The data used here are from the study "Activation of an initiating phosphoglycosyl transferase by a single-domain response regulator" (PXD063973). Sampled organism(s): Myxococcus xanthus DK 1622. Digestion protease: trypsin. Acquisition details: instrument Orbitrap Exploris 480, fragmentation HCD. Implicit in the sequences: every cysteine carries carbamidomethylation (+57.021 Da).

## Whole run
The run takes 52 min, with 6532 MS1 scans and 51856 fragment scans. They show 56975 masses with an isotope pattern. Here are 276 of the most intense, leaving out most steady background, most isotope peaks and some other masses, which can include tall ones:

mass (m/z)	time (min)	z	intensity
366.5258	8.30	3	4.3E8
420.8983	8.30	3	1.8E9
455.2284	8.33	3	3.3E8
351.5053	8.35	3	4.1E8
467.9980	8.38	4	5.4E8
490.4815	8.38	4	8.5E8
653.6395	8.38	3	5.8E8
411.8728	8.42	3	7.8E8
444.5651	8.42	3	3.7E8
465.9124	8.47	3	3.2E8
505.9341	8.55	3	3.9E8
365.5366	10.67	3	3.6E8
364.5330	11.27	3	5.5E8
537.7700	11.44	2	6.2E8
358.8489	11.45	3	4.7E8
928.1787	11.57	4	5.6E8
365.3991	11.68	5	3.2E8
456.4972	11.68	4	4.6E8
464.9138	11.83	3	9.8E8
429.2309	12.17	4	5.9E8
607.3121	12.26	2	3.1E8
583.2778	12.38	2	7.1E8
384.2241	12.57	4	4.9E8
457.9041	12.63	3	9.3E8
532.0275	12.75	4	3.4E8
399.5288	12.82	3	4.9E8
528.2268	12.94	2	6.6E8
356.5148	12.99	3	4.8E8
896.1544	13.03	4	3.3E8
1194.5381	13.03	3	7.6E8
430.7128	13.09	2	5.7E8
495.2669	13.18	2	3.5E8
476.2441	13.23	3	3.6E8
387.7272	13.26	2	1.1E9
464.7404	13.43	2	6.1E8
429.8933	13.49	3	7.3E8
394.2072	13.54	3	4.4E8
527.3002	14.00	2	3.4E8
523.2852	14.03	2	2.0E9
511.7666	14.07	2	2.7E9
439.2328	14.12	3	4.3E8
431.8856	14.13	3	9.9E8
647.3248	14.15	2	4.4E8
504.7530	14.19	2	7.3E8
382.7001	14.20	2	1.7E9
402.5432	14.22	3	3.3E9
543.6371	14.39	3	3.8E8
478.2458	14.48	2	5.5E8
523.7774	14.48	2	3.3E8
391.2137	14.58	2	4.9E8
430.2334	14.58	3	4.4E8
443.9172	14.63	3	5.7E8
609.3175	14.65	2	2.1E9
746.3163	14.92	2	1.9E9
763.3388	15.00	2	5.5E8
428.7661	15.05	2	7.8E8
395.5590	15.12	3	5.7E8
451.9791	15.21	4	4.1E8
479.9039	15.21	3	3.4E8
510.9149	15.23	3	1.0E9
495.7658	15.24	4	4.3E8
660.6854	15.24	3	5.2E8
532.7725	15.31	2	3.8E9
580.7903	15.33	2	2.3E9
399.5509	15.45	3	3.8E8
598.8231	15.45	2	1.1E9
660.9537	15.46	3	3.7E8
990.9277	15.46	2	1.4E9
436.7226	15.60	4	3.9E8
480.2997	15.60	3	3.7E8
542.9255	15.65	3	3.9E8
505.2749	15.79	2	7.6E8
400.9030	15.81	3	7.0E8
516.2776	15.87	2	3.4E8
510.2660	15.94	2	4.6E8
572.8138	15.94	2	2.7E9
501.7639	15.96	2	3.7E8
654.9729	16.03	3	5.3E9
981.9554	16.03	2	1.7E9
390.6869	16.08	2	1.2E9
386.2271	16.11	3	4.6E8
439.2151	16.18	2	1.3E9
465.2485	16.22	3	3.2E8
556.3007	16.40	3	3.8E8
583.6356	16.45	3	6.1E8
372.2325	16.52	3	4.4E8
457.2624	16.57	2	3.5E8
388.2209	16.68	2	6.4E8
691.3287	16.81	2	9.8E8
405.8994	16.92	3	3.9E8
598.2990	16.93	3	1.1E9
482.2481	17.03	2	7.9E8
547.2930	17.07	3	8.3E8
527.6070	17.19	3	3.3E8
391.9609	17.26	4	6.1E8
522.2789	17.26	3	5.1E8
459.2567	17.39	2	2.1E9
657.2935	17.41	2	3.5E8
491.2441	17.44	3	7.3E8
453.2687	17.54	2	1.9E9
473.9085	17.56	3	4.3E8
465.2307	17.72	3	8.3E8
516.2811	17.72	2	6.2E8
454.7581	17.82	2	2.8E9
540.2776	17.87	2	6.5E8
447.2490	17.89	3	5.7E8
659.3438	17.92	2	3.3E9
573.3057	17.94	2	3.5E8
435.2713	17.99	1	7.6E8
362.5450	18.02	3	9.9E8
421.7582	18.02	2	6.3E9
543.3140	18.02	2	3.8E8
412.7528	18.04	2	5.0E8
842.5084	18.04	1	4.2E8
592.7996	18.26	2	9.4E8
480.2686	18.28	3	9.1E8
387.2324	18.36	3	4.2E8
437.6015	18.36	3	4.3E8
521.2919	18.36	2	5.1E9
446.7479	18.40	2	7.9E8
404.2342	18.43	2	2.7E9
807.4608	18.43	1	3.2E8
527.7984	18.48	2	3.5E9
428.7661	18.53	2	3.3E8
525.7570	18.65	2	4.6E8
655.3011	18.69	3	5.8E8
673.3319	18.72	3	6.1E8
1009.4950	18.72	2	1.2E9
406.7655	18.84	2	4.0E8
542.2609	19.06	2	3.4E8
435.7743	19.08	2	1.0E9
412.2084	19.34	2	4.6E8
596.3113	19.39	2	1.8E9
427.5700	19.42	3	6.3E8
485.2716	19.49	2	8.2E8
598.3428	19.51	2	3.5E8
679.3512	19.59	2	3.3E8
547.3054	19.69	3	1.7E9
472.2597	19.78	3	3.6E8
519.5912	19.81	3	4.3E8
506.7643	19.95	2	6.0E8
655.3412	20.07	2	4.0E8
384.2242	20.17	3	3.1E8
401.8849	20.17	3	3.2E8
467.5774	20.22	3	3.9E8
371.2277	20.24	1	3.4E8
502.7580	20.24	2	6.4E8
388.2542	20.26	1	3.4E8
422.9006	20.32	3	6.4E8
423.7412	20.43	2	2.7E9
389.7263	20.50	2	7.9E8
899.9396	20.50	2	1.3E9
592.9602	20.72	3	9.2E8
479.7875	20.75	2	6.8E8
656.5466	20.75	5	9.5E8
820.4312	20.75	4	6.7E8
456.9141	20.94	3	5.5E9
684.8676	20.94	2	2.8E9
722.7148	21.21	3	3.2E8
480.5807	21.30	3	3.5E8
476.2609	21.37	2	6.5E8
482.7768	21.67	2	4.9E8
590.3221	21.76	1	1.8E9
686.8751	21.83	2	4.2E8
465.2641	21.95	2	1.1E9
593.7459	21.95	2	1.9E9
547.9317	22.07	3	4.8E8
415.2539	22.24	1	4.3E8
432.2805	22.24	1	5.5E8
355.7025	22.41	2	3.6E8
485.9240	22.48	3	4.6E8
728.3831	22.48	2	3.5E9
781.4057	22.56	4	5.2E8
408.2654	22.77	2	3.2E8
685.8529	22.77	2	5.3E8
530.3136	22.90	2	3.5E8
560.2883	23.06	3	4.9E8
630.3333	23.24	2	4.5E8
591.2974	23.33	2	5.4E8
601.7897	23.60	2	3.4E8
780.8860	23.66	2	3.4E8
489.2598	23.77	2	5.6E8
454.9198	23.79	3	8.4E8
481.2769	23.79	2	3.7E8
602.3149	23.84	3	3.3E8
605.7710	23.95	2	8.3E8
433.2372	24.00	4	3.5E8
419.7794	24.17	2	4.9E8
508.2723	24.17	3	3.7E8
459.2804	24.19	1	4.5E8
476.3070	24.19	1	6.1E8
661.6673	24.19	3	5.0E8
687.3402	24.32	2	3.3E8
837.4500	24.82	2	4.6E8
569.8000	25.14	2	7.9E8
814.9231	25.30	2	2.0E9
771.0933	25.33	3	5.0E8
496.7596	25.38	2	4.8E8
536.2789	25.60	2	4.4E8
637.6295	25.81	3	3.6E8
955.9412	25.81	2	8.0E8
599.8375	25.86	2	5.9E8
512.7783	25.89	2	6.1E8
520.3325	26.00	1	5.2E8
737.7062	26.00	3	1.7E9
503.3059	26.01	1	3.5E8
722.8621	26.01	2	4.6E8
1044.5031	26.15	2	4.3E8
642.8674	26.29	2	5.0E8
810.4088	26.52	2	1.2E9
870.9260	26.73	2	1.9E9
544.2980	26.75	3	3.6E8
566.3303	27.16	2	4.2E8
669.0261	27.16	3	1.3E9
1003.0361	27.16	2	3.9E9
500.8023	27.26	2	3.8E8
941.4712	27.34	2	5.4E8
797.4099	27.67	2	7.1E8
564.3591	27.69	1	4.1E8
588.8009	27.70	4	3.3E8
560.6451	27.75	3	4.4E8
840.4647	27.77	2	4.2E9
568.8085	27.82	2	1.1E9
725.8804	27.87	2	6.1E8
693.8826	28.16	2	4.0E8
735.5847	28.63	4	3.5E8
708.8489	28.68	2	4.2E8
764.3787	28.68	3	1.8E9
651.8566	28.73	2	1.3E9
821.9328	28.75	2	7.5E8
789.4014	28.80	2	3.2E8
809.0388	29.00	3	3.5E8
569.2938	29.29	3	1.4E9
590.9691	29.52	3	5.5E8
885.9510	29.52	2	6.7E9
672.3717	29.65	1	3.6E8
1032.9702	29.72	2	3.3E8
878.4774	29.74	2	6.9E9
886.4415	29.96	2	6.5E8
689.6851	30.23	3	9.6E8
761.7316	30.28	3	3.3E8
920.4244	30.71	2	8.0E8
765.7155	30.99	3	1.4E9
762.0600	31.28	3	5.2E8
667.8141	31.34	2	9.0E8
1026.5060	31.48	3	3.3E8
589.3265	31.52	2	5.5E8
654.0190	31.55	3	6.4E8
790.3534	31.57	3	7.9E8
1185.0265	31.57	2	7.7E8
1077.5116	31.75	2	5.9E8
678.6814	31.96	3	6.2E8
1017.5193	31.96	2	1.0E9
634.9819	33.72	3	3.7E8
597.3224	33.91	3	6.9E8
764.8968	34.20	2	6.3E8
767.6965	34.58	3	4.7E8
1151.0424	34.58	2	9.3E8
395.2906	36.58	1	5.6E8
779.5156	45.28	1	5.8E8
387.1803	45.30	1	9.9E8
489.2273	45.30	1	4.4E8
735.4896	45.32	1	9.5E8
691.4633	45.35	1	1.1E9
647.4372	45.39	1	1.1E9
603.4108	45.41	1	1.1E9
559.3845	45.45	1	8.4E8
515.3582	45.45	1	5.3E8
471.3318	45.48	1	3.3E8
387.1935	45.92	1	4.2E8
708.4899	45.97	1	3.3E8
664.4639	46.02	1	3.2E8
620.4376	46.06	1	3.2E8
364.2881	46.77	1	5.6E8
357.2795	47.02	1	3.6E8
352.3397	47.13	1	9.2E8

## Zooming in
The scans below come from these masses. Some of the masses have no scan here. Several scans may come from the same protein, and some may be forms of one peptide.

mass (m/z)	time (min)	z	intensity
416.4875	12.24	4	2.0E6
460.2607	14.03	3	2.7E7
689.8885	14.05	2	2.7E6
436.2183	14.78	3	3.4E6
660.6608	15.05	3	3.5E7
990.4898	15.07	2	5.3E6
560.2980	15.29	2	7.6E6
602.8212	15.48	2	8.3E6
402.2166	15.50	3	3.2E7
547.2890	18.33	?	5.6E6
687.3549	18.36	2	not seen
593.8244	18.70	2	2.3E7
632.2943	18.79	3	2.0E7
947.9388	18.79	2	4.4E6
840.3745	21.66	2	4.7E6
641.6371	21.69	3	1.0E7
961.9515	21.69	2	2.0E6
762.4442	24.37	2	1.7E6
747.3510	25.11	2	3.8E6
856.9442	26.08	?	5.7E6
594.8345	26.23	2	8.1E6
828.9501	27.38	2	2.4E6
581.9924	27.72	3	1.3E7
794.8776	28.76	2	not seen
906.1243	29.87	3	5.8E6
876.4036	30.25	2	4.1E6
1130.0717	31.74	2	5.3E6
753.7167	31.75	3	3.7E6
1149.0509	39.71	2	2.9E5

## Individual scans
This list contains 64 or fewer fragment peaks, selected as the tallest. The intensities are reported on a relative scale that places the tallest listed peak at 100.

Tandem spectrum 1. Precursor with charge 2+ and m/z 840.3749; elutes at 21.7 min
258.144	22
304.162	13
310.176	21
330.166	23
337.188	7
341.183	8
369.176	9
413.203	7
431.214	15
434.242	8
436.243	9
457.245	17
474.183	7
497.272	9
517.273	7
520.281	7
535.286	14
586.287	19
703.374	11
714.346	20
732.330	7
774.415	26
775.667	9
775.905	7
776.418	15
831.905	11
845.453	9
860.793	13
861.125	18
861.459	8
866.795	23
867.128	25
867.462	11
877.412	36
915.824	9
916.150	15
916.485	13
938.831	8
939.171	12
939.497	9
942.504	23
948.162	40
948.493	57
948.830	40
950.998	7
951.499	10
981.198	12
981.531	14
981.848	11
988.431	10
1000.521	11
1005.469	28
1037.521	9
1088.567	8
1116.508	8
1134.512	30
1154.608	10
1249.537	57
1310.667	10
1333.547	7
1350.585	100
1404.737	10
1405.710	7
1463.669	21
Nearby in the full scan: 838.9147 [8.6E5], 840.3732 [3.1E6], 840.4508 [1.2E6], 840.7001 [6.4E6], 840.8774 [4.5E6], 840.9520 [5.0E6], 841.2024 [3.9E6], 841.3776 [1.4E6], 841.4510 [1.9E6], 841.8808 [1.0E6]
Assignment: SEITDEQYQEFYK
How sure: 99%
Protein: Chaperone protein HtpG (htpG, Q1CZI7)
Peak labels: y10 at 1350.585; y9 at 1249.537; y6 at 877.412; y8 at 1134.512; y7 at 1005.469; b3 at 330.166; y2 at 310.176; y11 at 1463.669; y5 at 714.346; y4 at 586.287; y3 at 457.245; b4 at 431.214; y8-H2O at 1116.508; b4-H2O at 413.203; internal TDEQ at 474.183; y10-NH3 at 1333.547

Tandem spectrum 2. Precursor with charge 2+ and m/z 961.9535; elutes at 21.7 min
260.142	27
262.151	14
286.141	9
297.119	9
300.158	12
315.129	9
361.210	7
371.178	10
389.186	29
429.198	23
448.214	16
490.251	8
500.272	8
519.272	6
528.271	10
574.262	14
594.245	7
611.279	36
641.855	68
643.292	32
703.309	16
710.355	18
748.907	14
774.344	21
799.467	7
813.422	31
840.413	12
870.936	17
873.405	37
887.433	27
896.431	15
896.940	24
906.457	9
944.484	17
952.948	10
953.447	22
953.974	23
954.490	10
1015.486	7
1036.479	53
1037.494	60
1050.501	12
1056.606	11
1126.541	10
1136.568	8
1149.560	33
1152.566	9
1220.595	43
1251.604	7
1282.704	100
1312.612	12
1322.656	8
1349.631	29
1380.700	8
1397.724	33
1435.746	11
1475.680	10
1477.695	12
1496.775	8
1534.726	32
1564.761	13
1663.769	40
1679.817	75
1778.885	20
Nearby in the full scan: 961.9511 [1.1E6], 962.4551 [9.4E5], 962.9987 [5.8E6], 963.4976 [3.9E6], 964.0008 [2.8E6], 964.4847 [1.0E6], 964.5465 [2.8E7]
Assignment: MKEGQEAIYYVYGESR
How sure: 99%
Protein: Chaperone protein HtpG (htpG, Q1CZI7)
Peak labels: y8 at 1036.479; y10 at 1220.595; y14 at 1663.769; y7 at 873.405; y5 at 611.279; y9 at 1149.560; y13 at 1534.726; b3 at 389.186; y11 at 1349.631; b2 at 260.142; b8 at 887.433; y15²⁺ 13C at 896.940; prec-NH3²⁺ at 953.447; b7 at 774.344; y6 at 710.355; b6 at 703.309; y4 at 448.214; y15²⁺ at 896.431; y2 at 262.151; b5 at 574.262; b11 at 1312.612; y12 at 1477.695; b9 at 1050.501; b3-H2O at 371.178; prec-H2O²⁺ at 952.948; b12 at 1475.680; internal EGQ-H2O at 297.119; internal EGQ at 315.129; y5-NH3 at 594.245

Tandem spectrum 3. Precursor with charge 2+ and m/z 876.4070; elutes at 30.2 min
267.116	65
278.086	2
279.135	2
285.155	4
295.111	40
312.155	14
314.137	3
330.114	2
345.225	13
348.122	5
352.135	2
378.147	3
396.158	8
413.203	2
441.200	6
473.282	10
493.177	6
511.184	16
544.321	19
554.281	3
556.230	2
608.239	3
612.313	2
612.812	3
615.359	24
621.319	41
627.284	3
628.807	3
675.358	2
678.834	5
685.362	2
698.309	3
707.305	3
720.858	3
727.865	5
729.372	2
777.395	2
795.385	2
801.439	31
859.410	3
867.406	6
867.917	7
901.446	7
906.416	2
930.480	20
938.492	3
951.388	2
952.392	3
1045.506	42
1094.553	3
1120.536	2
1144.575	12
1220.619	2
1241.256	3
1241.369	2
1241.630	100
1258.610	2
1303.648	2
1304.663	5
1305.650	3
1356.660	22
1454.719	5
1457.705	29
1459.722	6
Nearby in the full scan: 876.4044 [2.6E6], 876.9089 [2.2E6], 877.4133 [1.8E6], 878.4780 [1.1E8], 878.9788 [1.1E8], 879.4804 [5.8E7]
Assignment: YMTDPVDEWAAQGLR
How sure: 99%
Protein: Chaperone protein HtpG (htpG, Q1CZI7)
Peak labels: y11 at 1241.630; a2 at 267.116; y9 at 1045.506; y11²⁺ at 621.319; b2 at 295.111; y7 at 801.439; y13 at 1457.705; y6 at 615.359; y12 at 1356.660; y8 at 930.480; y5 at 544.321; b4 at 511.184; internal DPV at 312.155; y3 at 345.225; y10 at 1144.575; y4 at 473.282; b3 at 396.158; b4-H2O at 493.177; prec-H2O²⁺ at 867.406; internal PVDE at 441.200; internal MTD at 348.122; y12²⁺ at 678.834; b6 at 707.305; y11-H2O²⁺ 13C at 612.812; b5 at 608.239; b3-H2O at 378.147; internal TDP at 314.137; y11-H2O²⁺ at 612.313; internal TDPV at 413.203; internal MTD-H2O at 330.114

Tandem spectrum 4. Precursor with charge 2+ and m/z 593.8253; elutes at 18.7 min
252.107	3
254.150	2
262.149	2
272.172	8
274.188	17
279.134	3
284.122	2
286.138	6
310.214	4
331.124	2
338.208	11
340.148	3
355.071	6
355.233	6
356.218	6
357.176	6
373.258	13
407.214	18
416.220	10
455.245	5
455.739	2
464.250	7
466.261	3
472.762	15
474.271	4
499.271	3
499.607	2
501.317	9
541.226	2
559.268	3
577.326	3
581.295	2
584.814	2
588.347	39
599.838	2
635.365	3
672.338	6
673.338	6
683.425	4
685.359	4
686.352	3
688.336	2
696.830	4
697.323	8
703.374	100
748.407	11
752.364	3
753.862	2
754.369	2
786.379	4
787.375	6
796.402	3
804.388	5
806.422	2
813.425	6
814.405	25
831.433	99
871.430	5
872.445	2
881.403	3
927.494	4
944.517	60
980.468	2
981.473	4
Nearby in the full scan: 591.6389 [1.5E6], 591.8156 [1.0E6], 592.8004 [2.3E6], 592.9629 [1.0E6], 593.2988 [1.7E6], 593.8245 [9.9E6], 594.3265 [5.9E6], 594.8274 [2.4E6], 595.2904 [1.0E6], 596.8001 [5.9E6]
Assignment: ELLQDSQVVR
How sure: 99%
Protein: Chaperone protein HtpG (htpG, Q1CZI7)
Peak labels: y6 at 703.374; y7 at 831.433; y8 at 944.517; y5 at 588.347; y7-H2O²⁺ at 407.214; y2 at 274.188; y8²⁺ at 472.762; y3 at 373.258; b3-H2O at 338.208; y7²⁺ at 416.220; y4 at 501.317; y8-NH3²⁺ at 464.250; y7-H2O at 813.425; b3 at 356.218; internal LQD at 357.176; internal LLQ at 355.233; y8-NH3 at 927.494; y6-H2O at 685.359; y6-NH3 at 686.352; b4-H2O at 466.261; b5-H2O at 581.295; internal QDS at 331.124

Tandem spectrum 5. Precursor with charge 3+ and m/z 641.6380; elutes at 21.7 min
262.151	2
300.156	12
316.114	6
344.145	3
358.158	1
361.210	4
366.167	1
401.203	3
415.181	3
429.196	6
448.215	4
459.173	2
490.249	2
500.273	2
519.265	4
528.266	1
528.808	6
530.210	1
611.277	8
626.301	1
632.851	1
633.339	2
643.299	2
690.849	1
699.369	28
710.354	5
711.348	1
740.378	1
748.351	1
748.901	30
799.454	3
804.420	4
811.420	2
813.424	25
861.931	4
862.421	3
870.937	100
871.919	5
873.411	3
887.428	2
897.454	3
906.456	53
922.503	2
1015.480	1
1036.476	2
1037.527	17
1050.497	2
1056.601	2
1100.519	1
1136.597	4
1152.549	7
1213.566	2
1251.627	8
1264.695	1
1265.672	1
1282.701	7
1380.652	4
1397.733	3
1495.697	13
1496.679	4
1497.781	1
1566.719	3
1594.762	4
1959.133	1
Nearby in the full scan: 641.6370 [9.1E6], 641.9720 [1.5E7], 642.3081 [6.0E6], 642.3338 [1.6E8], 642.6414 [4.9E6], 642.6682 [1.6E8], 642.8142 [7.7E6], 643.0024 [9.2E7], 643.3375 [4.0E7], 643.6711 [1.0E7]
The same neutral mass as scan 2, at another charge and at about the same time. Recurring here: that scan's b8, b9, y2, y4, y5, y6, y7 and y8.
Assignment: MKEGQEAIYYVYGESR
How sure: 90%
Protein: Chaperone protein HtpG (htpG, Q1CZI7)
Peak labels: y5 at 611.277; y6 at 710.354; y4 at 448.215; y7 at 873.411; b8 at 887.428; b9 at 1050.497; y2 at 262.151; y8 at 1036.476; b10 at 1213.566
Apparently also in the isolation window: LADEVDPETRPVLEDVK, 3+, precursor 642.33. Ions: b3 at 300.156; y3 at 361.210; b4 at 429.196; y4 at 490.249; b5 at 528.266; y7 at 799.454; y9 at 1056.601; y11 at 1282.701; y12 at 1397.733

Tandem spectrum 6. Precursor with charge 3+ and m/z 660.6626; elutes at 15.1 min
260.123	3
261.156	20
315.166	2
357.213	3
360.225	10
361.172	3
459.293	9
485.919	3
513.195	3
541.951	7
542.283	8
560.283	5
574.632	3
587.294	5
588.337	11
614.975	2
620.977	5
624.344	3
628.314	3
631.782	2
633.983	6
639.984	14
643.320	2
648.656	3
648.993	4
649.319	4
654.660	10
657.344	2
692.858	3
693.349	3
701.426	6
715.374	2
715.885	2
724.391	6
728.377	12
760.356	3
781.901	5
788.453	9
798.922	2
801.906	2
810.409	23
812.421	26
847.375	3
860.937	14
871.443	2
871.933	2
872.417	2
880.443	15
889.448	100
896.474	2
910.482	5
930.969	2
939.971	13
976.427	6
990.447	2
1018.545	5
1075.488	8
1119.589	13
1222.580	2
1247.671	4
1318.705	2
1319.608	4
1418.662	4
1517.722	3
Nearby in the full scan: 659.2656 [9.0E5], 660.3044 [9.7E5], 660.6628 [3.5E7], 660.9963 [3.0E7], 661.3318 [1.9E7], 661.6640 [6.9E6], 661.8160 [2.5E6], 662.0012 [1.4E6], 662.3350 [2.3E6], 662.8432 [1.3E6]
Assignment: TTGTGDEAKTETSLEVVNK
How sure: 99%
Protein: Chaperone protein HtpG (htpG, Q1CZI7)
Peak labels: y17²⁺ at 889.448; y15²⁺ at 810.409; y2 at 261.156; y17-H2O²⁺ at 880.443; y16²⁺ at 860.937; y10 at 1119.589; y18²⁺ at 939.971; y5 at 588.337; y3 at 360.225; prec-H2O³⁺ at 654.660; y7 at 788.453; y4 at 459.293; y13²⁺ at 724.391; y6 at 701.426; y14²⁺ at 781.901; y9 at 1018.545; y11 at 1247.671; y11²⁺ at 624.344; b4 at 361.172; b3 at 260.123; y13-H2O²⁺ at 715.374; y18-H2O²⁺ at 930.969; y15-NH3²⁺ at 801.906; b13-NH3²⁺ at 631.782

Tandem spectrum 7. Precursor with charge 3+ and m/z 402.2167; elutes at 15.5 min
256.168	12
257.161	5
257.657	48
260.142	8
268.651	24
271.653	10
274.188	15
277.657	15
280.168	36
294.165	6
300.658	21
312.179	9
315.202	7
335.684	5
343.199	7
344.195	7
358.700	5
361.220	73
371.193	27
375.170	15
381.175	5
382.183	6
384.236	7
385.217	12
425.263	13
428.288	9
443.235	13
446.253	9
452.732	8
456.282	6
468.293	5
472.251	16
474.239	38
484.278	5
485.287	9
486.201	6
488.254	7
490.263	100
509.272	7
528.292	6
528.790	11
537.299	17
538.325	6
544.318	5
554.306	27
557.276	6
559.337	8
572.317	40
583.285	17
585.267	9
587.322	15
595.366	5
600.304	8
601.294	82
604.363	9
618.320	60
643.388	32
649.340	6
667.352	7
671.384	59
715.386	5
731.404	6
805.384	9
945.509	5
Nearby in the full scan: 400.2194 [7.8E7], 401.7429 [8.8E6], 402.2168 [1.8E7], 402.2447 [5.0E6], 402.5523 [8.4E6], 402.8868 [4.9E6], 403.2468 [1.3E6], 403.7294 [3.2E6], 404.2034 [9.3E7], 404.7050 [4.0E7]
Assignment: MKDVLQESVR
How sure: 99%
Protein: Chaperone protein HtpG (htpG, Q1CZI7)
Peak labels: y4 at 490.263; y5-NH3 at 601.294; y3 at 361.220; y5 at 618.320; b4 at 474.239; internal LQE at 371.193; y5-H2O²⁺ at 300.658; y9²⁺ at 537.299; y4-H2O at 472.251; b3 at 375.170; y2 at 274.188; b5 at 587.322; y9-NH3²⁺ at 528.790; b2 at 260.142; y5-H2O at 600.304; y3-NH3 at 344.195; internal KDV at 343.199; internal KDVL at 456.282; y6 at 731.404; y9-H2O²⁺ at 528.292; b5²⁺ at 294.165; y8 at 945.509; b6 at 715.386; y2-NH3 at 257.161

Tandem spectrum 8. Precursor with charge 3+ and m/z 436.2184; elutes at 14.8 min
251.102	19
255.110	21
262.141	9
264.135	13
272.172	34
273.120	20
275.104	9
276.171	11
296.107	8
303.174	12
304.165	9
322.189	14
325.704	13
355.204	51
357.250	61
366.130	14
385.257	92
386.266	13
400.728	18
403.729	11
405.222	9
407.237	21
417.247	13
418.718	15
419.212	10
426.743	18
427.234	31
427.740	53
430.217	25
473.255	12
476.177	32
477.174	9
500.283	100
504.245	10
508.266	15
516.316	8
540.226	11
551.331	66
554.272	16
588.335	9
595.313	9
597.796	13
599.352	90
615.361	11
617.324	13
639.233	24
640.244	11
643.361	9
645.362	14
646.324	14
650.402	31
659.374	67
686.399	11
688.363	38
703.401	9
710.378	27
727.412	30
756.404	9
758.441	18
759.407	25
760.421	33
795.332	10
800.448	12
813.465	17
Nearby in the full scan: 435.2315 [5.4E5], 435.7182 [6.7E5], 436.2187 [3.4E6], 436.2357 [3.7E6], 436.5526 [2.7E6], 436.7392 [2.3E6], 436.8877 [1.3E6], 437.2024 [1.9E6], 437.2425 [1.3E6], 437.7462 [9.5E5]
Assignment: QYSDYVGHPIK
How sure: 99%
Protein: Chaperone protein HtpG (htpG, Q1CZI7)
Peak labels: y5 at 551.331; y3 at 357.250; b4-H2O at 476.177; y6 at 650.402; prec-H2O³⁺ at 430.217; y7²⁺ at 407.237; y7 at 813.465; y9²⁺ at 508.266; internal YSD at 366.130; a2 at 264.135; y6²⁺ at 325.704; y5²⁺ at 276.171; b7-H2O at 795.332; b2-NH3 at 275.104

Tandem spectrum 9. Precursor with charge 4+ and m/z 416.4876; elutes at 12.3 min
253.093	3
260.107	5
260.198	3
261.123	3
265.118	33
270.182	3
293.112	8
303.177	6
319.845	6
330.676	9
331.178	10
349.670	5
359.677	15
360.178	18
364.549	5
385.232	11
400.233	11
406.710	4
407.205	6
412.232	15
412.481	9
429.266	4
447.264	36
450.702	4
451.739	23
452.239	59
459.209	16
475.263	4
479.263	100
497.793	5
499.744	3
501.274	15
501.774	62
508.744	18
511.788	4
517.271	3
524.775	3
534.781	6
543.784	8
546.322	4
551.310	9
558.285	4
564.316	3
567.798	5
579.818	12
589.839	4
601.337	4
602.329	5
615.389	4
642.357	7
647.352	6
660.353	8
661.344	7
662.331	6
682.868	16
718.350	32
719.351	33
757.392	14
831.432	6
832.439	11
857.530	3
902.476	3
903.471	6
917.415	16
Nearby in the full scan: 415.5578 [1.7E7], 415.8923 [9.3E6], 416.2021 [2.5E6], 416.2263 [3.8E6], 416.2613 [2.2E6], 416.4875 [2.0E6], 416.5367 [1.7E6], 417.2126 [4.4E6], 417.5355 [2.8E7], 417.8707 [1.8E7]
Assignment: KAVADSPHLEALKQR
How sure: 90%
Protein: Chaperone protein HtpG (htpG, Q1CZI7)
Peak labels: b9-NH3²⁺ at 451.739; y12²⁺ at 682.868; prec-NH3⁴⁺ at 412.232; prec-NH3⁴⁺ 13C at 412.481; y11²⁺ at 647.352; y2 at 303.177; y8²⁺ at 497.793; y9³⁺ at 364.549; y9²⁺ at 546.322; y10²⁺ at 589.839; y5 at 615.389; y7²⁺ at 429.266; y7 at 857.530; b10²⁺ at 524.775; b9-NH3 at 902.476

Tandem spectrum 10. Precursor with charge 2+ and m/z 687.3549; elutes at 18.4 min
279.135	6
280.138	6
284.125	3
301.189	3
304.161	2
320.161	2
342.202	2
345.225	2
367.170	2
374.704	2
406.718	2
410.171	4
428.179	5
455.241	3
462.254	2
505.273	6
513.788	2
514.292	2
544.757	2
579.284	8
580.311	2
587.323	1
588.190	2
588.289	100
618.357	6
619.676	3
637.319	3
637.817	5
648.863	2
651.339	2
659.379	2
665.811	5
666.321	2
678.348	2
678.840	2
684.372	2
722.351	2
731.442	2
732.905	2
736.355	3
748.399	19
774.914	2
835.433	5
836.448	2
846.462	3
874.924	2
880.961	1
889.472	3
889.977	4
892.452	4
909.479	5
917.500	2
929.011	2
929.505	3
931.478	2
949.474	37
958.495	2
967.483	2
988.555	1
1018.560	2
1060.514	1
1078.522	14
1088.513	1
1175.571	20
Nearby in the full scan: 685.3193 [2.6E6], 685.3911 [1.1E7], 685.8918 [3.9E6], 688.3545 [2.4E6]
Assignment: VVPEGGSPAYLER
How sure: 99%
Protein: Chaperone protein HtpG (htpG, Q1CZI7)
Peak labels: y11²⁺ at 588.289; y9 at 949.474; y11 at 1175.571; y6 at 748.399; y10 at 1078.522; y11-H2O²⁺ at 579.284; y7 at 835.433; y12²⁺ at 637.817; internal PEGGS at 428.179; y8 at 892.452; internal PEG at 284.125; prec-H2O²⁺ at 678.348; y4 at 580.311; y2 at 304.161; y6²⁺ at 374.704; prec-NH3²⁺ at 678.840; y10-H2O at 1060.514

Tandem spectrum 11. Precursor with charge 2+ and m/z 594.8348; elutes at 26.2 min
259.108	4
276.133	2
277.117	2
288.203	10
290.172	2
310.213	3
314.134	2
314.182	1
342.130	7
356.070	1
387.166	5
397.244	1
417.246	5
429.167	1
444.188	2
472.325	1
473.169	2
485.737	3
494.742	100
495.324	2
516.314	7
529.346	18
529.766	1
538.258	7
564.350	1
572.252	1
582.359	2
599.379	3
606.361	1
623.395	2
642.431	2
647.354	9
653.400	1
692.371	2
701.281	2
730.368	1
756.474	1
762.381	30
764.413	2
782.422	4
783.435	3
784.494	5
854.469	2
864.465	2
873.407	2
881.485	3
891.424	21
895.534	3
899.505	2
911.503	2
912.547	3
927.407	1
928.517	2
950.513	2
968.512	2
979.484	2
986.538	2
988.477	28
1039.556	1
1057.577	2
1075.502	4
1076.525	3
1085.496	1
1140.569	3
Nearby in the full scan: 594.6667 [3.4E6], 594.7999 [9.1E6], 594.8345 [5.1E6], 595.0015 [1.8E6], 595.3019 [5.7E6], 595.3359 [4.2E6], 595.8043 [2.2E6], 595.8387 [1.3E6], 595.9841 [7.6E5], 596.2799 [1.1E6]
Assignment: EFQGKPLVSAL
How sure: 90%
Protein: Chaperone protein HtpG (htpG, Q1CZI7)
Peak labels: y8 at 784.494; b3-H2O at 387.166; b7-H2O at 782.422; b2-H2O at 259.108; y9-NH3 at 895.534; y9 at 912.547; b8-H2O at 881.485; y6 at 599.379; b9-H2O at 968.512; y3 at 290.172; b4-H2O at 444.188; b8 at 899.505; b2 at 277.117; b9 at 986.538; b10 at 1057.577; b10-H2O at 1039.556

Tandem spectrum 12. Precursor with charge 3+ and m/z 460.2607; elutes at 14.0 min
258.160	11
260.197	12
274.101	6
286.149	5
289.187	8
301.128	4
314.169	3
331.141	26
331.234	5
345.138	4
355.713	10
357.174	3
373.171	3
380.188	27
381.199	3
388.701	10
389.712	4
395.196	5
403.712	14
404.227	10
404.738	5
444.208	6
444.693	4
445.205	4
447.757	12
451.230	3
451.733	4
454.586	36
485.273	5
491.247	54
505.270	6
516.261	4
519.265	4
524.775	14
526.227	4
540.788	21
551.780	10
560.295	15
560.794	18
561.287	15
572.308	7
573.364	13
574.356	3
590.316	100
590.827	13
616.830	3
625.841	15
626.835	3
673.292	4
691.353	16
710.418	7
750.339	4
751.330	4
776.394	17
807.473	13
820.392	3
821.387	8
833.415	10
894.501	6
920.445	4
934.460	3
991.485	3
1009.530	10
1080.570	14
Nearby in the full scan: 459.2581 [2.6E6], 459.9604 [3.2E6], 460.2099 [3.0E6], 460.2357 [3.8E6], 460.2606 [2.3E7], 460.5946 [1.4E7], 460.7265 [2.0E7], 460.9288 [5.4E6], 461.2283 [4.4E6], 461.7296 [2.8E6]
Relative to scan 9, this peptide measures about 284.16 Da lighter. Recurring here: scan 9's b10²⁺. Moved by the same mass, divided by the ion's charge: scan 9's y5 to 331.234 (y3 here), y7 to 573.364 (y5 here), y8²⁺ to 355.713 (y6²⁺ here), y10²⁺ to 447.757 (y8²⁺ here), y11²⁺ to 505.270 (y9²⁺ here).
Assignment: KAVADSPHLEALK
How sure: 99%
Protein: Chaperone protein HtpG (htpG, Q1CZI7)
Peak labels: y11²⁺ at 590.316; prec-NH3³⁺ at 454.586; y10²⁺ at 540.788; b11²⁺ 13C at 560.794; b11²⁺ at 560.295; y12²⁺ at 625.841; y10 at 1080.570; b10²⁺ at 524.775; b8²⁺ at 403.712; y7 at 807.473; y5 at 573.364; y2 at 260.197; y8²⁺ at 447.757; b11-NH3²⁺ at 551.780; y6²⁺ at 355.713; y9 at 1009.530; y6 at 710.418; b6 at 572.308; internal ADS at 274.101; y9²⁺ at 505.270; y8 at 894.501; b8-NH3²⁺ at 395.196; y3 at 331.234; b5 at 485.273; b10-NH3²⁺ at 516.261; b12²⁺ at 616.830; internal LEA at 314.169; internal HLEA at 451.230; internal VADS at 373.171

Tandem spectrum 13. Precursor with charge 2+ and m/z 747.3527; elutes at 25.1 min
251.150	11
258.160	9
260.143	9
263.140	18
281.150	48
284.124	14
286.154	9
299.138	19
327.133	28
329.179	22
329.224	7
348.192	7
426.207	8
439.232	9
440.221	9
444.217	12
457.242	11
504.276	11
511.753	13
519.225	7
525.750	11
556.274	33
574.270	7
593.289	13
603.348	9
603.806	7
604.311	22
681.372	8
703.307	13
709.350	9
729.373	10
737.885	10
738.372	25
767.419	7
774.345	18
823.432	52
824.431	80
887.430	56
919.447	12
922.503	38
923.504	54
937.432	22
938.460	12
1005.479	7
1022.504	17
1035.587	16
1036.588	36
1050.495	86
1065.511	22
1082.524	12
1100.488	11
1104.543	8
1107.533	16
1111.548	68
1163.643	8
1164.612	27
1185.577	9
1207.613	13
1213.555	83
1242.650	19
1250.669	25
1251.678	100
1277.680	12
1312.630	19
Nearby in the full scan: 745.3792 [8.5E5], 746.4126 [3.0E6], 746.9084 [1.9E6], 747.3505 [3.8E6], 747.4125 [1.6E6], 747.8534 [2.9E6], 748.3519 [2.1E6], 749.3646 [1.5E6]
Relative to scan 5, the neutral mass is about 429.20 Da lighter. Shared peaks include that scan's b8, b9 and b10. Moved by the same mass: that scan's y6 to 281.150 (y2 here), y7 to 444.217 (y3 here).
Assignment: MKEGQEAIYYVY
How sure: 99%
Protein: Chaperone protein HtpG (htpG, Q1CZI7)
Peak labels: b9 at 1050.495; b10 at 1213.555; b8 at 887.430; y2 at 281.150; b11 at 1312.630; y2-H2O at 263.140; b7 at 774.345; a9 at 1022.504; b6 at 703.307; y3 at 444.217; b9²⁺ at 525.750; b2 at 260.143; internal IYY at 440.221; b5 at 574.270; internal AIY at 348.192

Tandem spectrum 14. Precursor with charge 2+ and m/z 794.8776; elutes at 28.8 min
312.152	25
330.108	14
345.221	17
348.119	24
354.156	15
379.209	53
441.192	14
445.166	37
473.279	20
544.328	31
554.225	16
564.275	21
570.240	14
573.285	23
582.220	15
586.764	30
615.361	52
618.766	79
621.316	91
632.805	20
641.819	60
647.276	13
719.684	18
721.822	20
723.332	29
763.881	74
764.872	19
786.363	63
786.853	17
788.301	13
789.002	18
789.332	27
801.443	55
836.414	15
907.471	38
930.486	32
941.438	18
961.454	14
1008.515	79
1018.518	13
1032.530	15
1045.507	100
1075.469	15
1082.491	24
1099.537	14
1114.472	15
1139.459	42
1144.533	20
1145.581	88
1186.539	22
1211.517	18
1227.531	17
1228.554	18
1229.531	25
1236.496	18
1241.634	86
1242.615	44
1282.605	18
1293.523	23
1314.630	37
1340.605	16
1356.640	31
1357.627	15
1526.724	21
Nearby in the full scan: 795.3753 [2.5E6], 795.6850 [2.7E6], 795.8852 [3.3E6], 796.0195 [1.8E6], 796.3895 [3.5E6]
Compared with scan 3, this peptide measures about 163.06 Da lighter. Recurring here: scan 3's y5, y6, y7, y8, y9, y11, y11²⁺ and y12. Moved by the same mass: scan 3's b4 to 348.119 (b3 here).
Assignment: MTDPVDEWAAQGLR
How sure: 99%
Protein: Chaperone protein HtpG (htpG, Q1CZI7)
Peak labels: y9 at 1045.507; y11²⁺ at 621.316; y11 at 1241.634; prec-NH3²⁺ at 786.363; y7 at 801.443; y6 at 615.361; b4 at 445.166; y8 at 930.486; y5 at 544.328; y12 at 1356.640; internal DPV at 312.152; b3 at 348.119; y10-NH3²⁺ at 564.275; y4 at 473.279; y3 at 345.221; b3-H2O at 330.108; b7 at 788.301

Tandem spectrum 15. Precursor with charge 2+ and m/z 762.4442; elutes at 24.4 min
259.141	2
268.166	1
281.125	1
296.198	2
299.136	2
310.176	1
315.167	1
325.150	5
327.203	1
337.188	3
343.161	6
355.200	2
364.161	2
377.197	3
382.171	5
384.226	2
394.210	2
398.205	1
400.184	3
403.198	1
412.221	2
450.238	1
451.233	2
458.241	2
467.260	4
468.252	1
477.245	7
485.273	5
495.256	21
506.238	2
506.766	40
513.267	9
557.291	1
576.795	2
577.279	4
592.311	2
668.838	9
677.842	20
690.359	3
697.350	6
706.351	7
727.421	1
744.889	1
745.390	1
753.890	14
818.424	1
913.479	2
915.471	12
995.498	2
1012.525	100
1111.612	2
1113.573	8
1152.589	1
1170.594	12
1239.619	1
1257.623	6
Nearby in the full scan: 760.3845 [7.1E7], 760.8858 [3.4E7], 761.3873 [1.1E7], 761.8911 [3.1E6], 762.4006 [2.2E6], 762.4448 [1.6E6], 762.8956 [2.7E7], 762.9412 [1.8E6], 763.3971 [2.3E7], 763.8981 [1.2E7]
Assignment: LTVVVVDAPANAQVK
How sure: 90%
Protein: BatD protein (MXAN_5660, Q1D0M5)
Peak labels: y10 at 1012.525; y10²⁺ at 506.766; b3-H2O at 296.198; y9 at 913.479; y10-NH3 at 995.498; y11 at 1111.612; y7 at 727.421
Apparently also in the isolation window: LGPSGTPPQLAEAMR, 2+, precursor 762.90. Ions: b3 at 268.166; b4 at 355.200; y3 at 377.197; b5 at 412.221; y4 at 506.238; b6 at 513.267; y5 at 577.279; y6 at 690.359; y7 at 818.424; y8 at 915.471; y10 at 1113.573; y11 at 1170.594; y12 at 1257.623

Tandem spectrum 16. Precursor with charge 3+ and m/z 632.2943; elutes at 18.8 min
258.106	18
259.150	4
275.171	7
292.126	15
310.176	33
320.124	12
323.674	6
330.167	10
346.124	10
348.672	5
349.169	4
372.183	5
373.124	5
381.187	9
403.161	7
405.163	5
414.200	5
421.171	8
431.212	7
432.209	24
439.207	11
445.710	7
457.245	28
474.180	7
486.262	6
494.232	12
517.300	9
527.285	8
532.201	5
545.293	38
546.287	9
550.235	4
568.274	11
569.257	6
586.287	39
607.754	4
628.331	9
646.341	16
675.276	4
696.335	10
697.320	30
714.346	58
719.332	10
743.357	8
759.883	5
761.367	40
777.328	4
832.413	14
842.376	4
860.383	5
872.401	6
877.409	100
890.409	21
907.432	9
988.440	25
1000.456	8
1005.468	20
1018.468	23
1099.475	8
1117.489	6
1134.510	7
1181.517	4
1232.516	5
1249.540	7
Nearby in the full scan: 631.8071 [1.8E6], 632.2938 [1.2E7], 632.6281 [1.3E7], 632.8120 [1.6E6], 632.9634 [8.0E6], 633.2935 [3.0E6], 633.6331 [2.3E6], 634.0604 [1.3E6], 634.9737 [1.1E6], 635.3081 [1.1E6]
Relative to scan 1, the neutral mass is about 215.13 Da heavier. Shared peaks include that scan's y2, y3, y4, y5, y6, y7, y8 and y9. Moved by the same mass: scan 1's b3 to 545.293 (b5 here), b4 to 646.341 (b6 here).
Assignment: SKSEITDEQYQEFYK
How sure: 99%
Protein: Chaperone protein HtpG (htpG, Q1CZI7)
Peak labels: y6 at 877.409; y5 at 714.346; b7 at 761.367; y4 at 586.287; b5 at 545.293; y2 at 310.176; y5-NH3 at 697.320; y3 at 457.245; y7-NH3 at 988.440; b4 at 432.209; b9 at 1018.468; b8 at 890.409; y7 at 1005.468; internal EQ at 258.106; b6 at 646.341; y7-H2O²⁺ at 494.232; y4-H2O at 568.274; y6²⁺ at 439.207; internal SEI at 330.167; internal TDE at 346.124; y5-H2O at 696.335; b6-H2O at 628.331; a5 at 517.300; b7²⁺ at 381.187; b7-H2O at 743.357; b5-H2O at 527.285; internal EQY at 421.171; b9-H2O at 1000.456; internal SEIT at 431.212; y8 at 1134.510; b8²⁺ at 445.710; internal TDEQ at 474.180; y9 at 1249.540; internal EQY-H2O at 403.161; a3 at 275.171; y4-NH3 at 569.257; b8-H2O at 872.401; b6²⁺ at 323.674; y8-NH3 at 1117.489; b4-H2O at 414.200; y5-H2O²⁺ at 348.672; y9-NH3 at 1232.516; y6-NH3 at 860.383; b7-H2O²⁺ at 372.183

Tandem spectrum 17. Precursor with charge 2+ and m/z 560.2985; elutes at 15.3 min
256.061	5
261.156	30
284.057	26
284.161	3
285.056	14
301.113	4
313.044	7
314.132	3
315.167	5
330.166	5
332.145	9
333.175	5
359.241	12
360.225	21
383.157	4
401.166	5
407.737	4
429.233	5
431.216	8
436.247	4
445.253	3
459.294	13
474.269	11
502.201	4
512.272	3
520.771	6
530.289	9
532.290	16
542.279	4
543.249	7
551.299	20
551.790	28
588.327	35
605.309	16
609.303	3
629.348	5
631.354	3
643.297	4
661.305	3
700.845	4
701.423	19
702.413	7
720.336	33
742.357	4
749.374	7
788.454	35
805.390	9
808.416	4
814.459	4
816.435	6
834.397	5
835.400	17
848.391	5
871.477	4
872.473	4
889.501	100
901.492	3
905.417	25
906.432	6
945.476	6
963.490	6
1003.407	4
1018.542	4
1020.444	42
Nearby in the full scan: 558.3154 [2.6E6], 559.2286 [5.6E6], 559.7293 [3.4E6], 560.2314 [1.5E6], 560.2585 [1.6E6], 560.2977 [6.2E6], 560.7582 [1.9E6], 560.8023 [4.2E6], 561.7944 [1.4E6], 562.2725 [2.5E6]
Relative to scan 6, this peptide measures about 860.38 Da lighter. The peaks in common include scan 6's y2, y3, y4, y6, y7 and y9.
Assignment: TETSLEVVNK
How sure: 99%
Protein: Chaperone protein HtpG (htpG, Q1CZI7)
Peak labels: y8 at 889.501; y7 at 788.454; y2 at 261.156; prec-NH3²⁺ at 551.790; y3 at 360.225; prec-H2O²⁺ at 551.299; y6 at 701.423; y4 at 459.294; b3 at 332.145; internal ETSL at 431.216; b4-H2O at 401.166; internal SLEV at 429.233; internal SLE at 330.166; y9 at 1018.542; y8-NH3 at 872.473; b6-H2O at 643.297; b7-H2O at 742.357; y8-H2O²⁺ at 436.247; b3-H2O at 314.132; y8²⁺ at 445.253; b6 at 661.305
Apparently also in the isolation window: RFIDVANER, 2+, precursor 560.30. Ions: b4 at 532.290; b5 at 631.354; b7 at 816.435; b8 at 945.476; y8 at 963.490

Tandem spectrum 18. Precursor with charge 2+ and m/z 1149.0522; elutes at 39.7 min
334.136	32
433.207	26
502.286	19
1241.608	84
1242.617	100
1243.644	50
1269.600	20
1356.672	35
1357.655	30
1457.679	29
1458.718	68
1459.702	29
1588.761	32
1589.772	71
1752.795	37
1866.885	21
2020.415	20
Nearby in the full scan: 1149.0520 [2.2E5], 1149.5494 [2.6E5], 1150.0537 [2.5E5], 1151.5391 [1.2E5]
Against scan 3, the neutral mass is about 545.29 Da heavier. Recurring here: that scan's y11, y12 and y13.
Assignment: GFEVLYMTDPVDEWAAQGLR
How sure: 90%
Protein: Chaperone protein HtpG (htpG, Q1CZI7)
Peak labels: y11 13C at 1242.617; y11 at 1241.608; y12 at 1356.672; y14 at 1588.761; b3 at 334.136; y13 at 1457.679; b4 at 433.207

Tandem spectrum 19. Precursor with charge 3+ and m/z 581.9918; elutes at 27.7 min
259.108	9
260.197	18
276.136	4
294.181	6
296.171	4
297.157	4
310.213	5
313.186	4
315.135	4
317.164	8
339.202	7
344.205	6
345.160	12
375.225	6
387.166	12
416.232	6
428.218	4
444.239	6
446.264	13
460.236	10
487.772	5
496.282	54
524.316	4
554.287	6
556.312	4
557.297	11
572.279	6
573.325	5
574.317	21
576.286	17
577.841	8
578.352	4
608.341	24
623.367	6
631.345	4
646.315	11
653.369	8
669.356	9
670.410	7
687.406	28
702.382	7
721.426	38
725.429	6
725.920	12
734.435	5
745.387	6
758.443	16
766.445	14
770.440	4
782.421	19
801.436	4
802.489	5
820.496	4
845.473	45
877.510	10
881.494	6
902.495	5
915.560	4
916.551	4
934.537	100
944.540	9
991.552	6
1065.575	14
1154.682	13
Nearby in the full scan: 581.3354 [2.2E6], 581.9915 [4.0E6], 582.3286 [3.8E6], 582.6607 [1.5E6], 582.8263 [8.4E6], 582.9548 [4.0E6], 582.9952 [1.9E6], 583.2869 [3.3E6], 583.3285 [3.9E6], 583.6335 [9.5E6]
Assignment: EFQGKPLVSALQADLK
How sure: 99%
Protein: Chaperone protein HtpG (htpG, Q1CZI7)
Peak labels: y8 at 845.473; y6 at 687.406; y5 at 574.317; b7-H2O at 782.421; y2 at 260.197; y7 at 758.443; y11 at 1154.682; y4 at 446.264; y14-NH3²⁺ at 725.920; b3-H2O at 387.166; y5-NH3 at 557.297; b2-H2O at 259.108; y9 at 944.540; y11²⁺ at 577.841; y13²⁺ at 670.410; y14-H2O²⁺ at 725.429; y3 at 375.225; b5-H2O at 572.279; b8-H2O at 881.494; y6²⁺ at 344.205; internal PLV at 310.213; y14²⁺ at 734.435; y5-H2O at 556.312; internal LQAD at 428.218; internal ALQ at 313.186

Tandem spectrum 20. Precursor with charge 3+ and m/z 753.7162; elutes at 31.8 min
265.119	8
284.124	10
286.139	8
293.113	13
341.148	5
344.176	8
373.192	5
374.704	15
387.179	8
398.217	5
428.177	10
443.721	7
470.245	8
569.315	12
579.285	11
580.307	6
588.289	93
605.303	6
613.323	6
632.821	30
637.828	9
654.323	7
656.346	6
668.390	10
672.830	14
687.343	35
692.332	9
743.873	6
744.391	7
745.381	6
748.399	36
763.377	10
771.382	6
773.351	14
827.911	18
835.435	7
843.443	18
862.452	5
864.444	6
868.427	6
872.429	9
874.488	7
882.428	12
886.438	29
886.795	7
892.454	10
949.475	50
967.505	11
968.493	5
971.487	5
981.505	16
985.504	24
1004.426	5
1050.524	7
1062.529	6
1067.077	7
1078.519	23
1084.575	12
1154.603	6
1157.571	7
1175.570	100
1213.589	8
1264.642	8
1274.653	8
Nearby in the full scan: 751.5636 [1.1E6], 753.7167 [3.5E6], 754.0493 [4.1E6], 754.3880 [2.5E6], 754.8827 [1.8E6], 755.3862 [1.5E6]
Relative to scan 10, the neutral mass is about 885.43 Da heavier. Recurring here: scan 10's y6²⁺, y7, y8, y9, y10, y11, y11²⁺ and y12²⁺.
Assignment: LTDSPVCLVVPEGGSPAYLER
How sure: 99%
Protein: Chaperone protein HtpG (htpG, Q1CZI7)
Peak labels: y11 at 1175.570; y11²⁺ at 588.289; y9 at 949.475; y6 at 748.399; b8 at 886.438; b9 at 985.504; y10 at 1078.519; y6²⁺ at 374.704; b7 at 773.351; internal PVCLV at 569.315; b10 at 1084.575; b9-H2O at 967.505; y11-H2O²⁺ at 579.285; y8 at 892.454; internal PEG at 284.124; internal PEGGS at 428.177; y12²⁺ at 637.828; internal PVCL at 470.245; y12 at 1274.653; y7 at 835.435; y11-H2O at 1157.571; y16-H2O²⁺ at 864.444; y4 at 580.307; b8-H2O at 868.427; b6 at 613.323; internal PEGG at 341.148; internal VCL at 373.192

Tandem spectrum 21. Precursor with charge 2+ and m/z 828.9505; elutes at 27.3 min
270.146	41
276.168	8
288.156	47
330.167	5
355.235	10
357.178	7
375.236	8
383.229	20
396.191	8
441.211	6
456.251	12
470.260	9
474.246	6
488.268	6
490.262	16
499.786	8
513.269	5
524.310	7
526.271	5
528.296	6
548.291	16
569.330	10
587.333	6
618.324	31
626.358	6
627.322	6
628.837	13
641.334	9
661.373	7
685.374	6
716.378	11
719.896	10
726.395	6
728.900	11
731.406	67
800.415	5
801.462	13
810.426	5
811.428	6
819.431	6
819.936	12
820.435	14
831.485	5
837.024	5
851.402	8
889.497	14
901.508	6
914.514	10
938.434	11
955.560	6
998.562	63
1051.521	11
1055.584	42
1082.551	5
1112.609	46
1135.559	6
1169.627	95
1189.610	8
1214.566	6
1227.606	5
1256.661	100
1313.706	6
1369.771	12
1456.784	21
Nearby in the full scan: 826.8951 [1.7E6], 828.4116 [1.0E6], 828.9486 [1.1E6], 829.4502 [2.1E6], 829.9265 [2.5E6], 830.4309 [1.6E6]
Assignment: SISLSGGGPAVIQDVTR
How sure: 99%
Protein: BatD protein (MXAN_5660, Q1D0M5)
Peak labels: y13 at 1256.661; y12 at 1169.627; y6 at 731.406; y9 at 998.562; b3 at 288.156; y11 at 1112.609; y10 at 1055.584; b3-H2O at 270.146; y5 at 618.324; y15 at 1456.784; b4-H2O at 383.229; y11-NH3²⁺ at 548.291; y4 at 490.262; prec-NH3²⁺ at 820.435; y13²⁺ at 628.837; prec-H2O²⁺ at 819.936; y15²⁺ at 728.900; y15-H2O²⁺ at 719.896; b8-H2O at 641.334; b5-H2O at 470.260; y3 at 375.236; y2 at 276.168; y9²⁺ at 499.786; internal IQD at 357.178; b5 at 488.268; y14²⁺ at 685.374; y10²⁺ at 528.296; y8 at 901.508

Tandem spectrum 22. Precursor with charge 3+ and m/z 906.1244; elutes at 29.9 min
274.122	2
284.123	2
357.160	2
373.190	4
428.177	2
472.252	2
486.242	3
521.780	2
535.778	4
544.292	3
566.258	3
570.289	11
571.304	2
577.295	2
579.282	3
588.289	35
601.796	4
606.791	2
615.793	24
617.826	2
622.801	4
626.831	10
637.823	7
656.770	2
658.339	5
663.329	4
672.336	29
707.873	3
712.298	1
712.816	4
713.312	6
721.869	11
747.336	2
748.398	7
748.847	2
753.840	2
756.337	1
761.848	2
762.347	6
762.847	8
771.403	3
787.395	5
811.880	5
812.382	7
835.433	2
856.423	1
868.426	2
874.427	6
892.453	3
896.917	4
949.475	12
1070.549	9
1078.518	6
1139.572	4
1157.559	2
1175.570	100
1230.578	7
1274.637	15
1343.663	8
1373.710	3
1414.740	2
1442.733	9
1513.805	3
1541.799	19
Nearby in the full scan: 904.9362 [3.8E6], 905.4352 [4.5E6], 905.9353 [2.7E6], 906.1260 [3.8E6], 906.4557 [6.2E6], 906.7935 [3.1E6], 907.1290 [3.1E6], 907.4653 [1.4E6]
Against scan 20, the neutral mass is about 457.22 Da heavier. The peaks in common include that scan's y7, y8, y9, y10, y11, y11²⁺, y12 and y12²⁺. Shifted by that mass: scan 20's b6 to 1070.549 (b10 here), b7 to 1230.578 (b11 here), b8 to 1343.663 (b12 here), b9 to 1442.733 (b13 here), b10 to 1541.799 (b14 here).
Assignment: VSDRLTDSPVCLVVPEGGSPAYLER
How sure: 99%
Protein: Chaperone protein HtpG (htpG, Q1CZI7)
Peak labels: y11 at 1175.570; y11²⁺ at 588.289; b12²⁺ at 672.336; b11²⁺ at 615.793; b14 at 1541.799; y12 at 1274.637; y9 at 949.475; b13²⁺ at 721.869; b13 at 1442.733; b10 at 1070.549; b12 at 1343.663; y6 at 748.398; b11 at 1230.578; y12²⁺ at 637.823; y10 at 1078.518; b8 at 874.427; b7 at 787.395; internal VCL at 373.190; b10²⁺ at 535.778; b12-H2O²⁺ at 663.329; y8 at 892.453; a14 at 1513.805; y11-H2O²⁺ at 579.282; b9²⁺ at 486.242; y13 at 1373.710; b14²⁺ at 771.403; b11-H2O²⁺ at 606.791; internal CL at 274.122; y11-H2O at 1157.559; internal PEGGS at 428.177; y7 at 835.433; internal SDRL at 472.252; b3-H2O at 284.123; internal PVC at 357.160; a13 at 1414.740; b8-H2O at 856.423

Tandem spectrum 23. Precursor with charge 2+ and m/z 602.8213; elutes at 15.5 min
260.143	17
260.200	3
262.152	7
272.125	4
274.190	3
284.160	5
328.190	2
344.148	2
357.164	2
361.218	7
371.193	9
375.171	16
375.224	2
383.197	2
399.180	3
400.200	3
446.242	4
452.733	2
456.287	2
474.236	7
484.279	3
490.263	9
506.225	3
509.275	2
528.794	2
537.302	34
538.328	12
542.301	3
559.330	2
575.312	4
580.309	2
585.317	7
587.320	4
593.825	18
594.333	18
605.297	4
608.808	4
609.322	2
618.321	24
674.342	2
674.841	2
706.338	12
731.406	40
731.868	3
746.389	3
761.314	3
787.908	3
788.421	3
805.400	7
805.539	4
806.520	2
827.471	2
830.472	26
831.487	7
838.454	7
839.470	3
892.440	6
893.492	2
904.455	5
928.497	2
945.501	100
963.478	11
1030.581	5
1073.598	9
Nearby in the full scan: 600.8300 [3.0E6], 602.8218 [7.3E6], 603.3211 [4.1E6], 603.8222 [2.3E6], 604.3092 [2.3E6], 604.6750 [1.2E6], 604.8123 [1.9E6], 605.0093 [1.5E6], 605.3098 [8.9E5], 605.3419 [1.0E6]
The same neutral mass as scan 7, at another charge and at about the same time. Recurring here: scan 7's b5, y2, y3, y4, y5, y6, y8 and y9²⁺.
Assignment: MKDVLQESVR
How sure: 99%
Protein: Chaperone protein HtpG (htpG, Q1CZI7)
Peak labels: y8 at 945.501; y6 at 731.406; y9²⁺ at 537.302; y7 at 830.472; y5 at 618.321; b2 at 260.143; b3 at 375.171; y4 at 490.263; y9 at 1073.598; internal LQE at 371.193; b4 at 474.236; y3 at 361.218; a4 at 446.242; b5 at 587.320; y2 at 274.190; y9-NH3²⁺ at 528.794; b3-H2O at 357.164; a5 at 559.330

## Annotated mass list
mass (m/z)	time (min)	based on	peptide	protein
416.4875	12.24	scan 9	KAVADSPHLEALKQR	htpG
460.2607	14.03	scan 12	KAVADSPHLEALK	htpG
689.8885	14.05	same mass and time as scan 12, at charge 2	KAVADSPHLEALK	htpG
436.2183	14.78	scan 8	QYSDYVGHPIK	htpG
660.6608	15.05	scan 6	TTGTGDEAKTETSLEVVNK	htpG
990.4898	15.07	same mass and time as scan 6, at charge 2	TTGTGDEAKTETSLEVVNK	htpG
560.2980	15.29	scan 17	TETSLEVVNK	htpG
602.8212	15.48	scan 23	MKDVLQESVR	htpG
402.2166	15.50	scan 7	MKDVLQESVR	htpG
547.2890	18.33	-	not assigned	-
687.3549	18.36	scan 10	VVPEGGSPAYLER	htpG
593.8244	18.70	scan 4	ELLQDSQVVR	htpG
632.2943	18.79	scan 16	SKSEITDEQYQEFYK	htpG
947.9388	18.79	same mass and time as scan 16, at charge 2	SKSEITDEQYQEFYK	htpG
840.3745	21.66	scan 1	SEITDEQYQEFYK	htpG
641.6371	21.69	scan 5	MKEGQEAIYYVYGESR	htpG
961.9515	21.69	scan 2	MKEGQEAIYYVYGESR	htpG
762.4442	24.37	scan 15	LTVVVVDAPANAQVK	BatD protein (Q1D0M5)
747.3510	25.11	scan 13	MKEGQEAIYYVY	htpG
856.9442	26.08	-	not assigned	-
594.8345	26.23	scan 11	EFQGKPLVSAL	htpG
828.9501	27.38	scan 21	SISLSGGGPAVIQDVTR	BatD protein (Q1D0M5)
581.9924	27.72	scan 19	EFQGKPLVSALQADLK	htpG
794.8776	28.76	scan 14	MTDPVDEWAAQGLR	htpG
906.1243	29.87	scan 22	VSDRLTDSPVCLVVPEGGSPAYLER	htpG
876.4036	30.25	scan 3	YMTDPVDEWAAQGLR	htpG
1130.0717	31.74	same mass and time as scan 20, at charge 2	LTDSPVCLVVPEGGSPAYLER	htpG
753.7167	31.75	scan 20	LTDSPVCLVVPEGGSPAYLER	htpG
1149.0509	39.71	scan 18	GFEVLYMTDPVDEWAAQGLR	htpG

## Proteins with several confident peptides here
- Scans 1, 2, 3, 4, 5, 6, 7, 8, 9, 10, 11, 12, 13, 14, 16, 17, 18, 19, 20, 22 and 23: 19 peptides of Chaperone protein HtpG (htpG, Q1CZI7). These scans cover residues 204-214, 220-238, 246-260, 345-354, 428-494, 519-528 and 532-556 of its 654 residues.
- Scans 15 and 21: 2 peptides of BatD protein (MXAN_5660, Q1D0M5). These scans cover residues 49-63 and 82-98 of its 624 residues.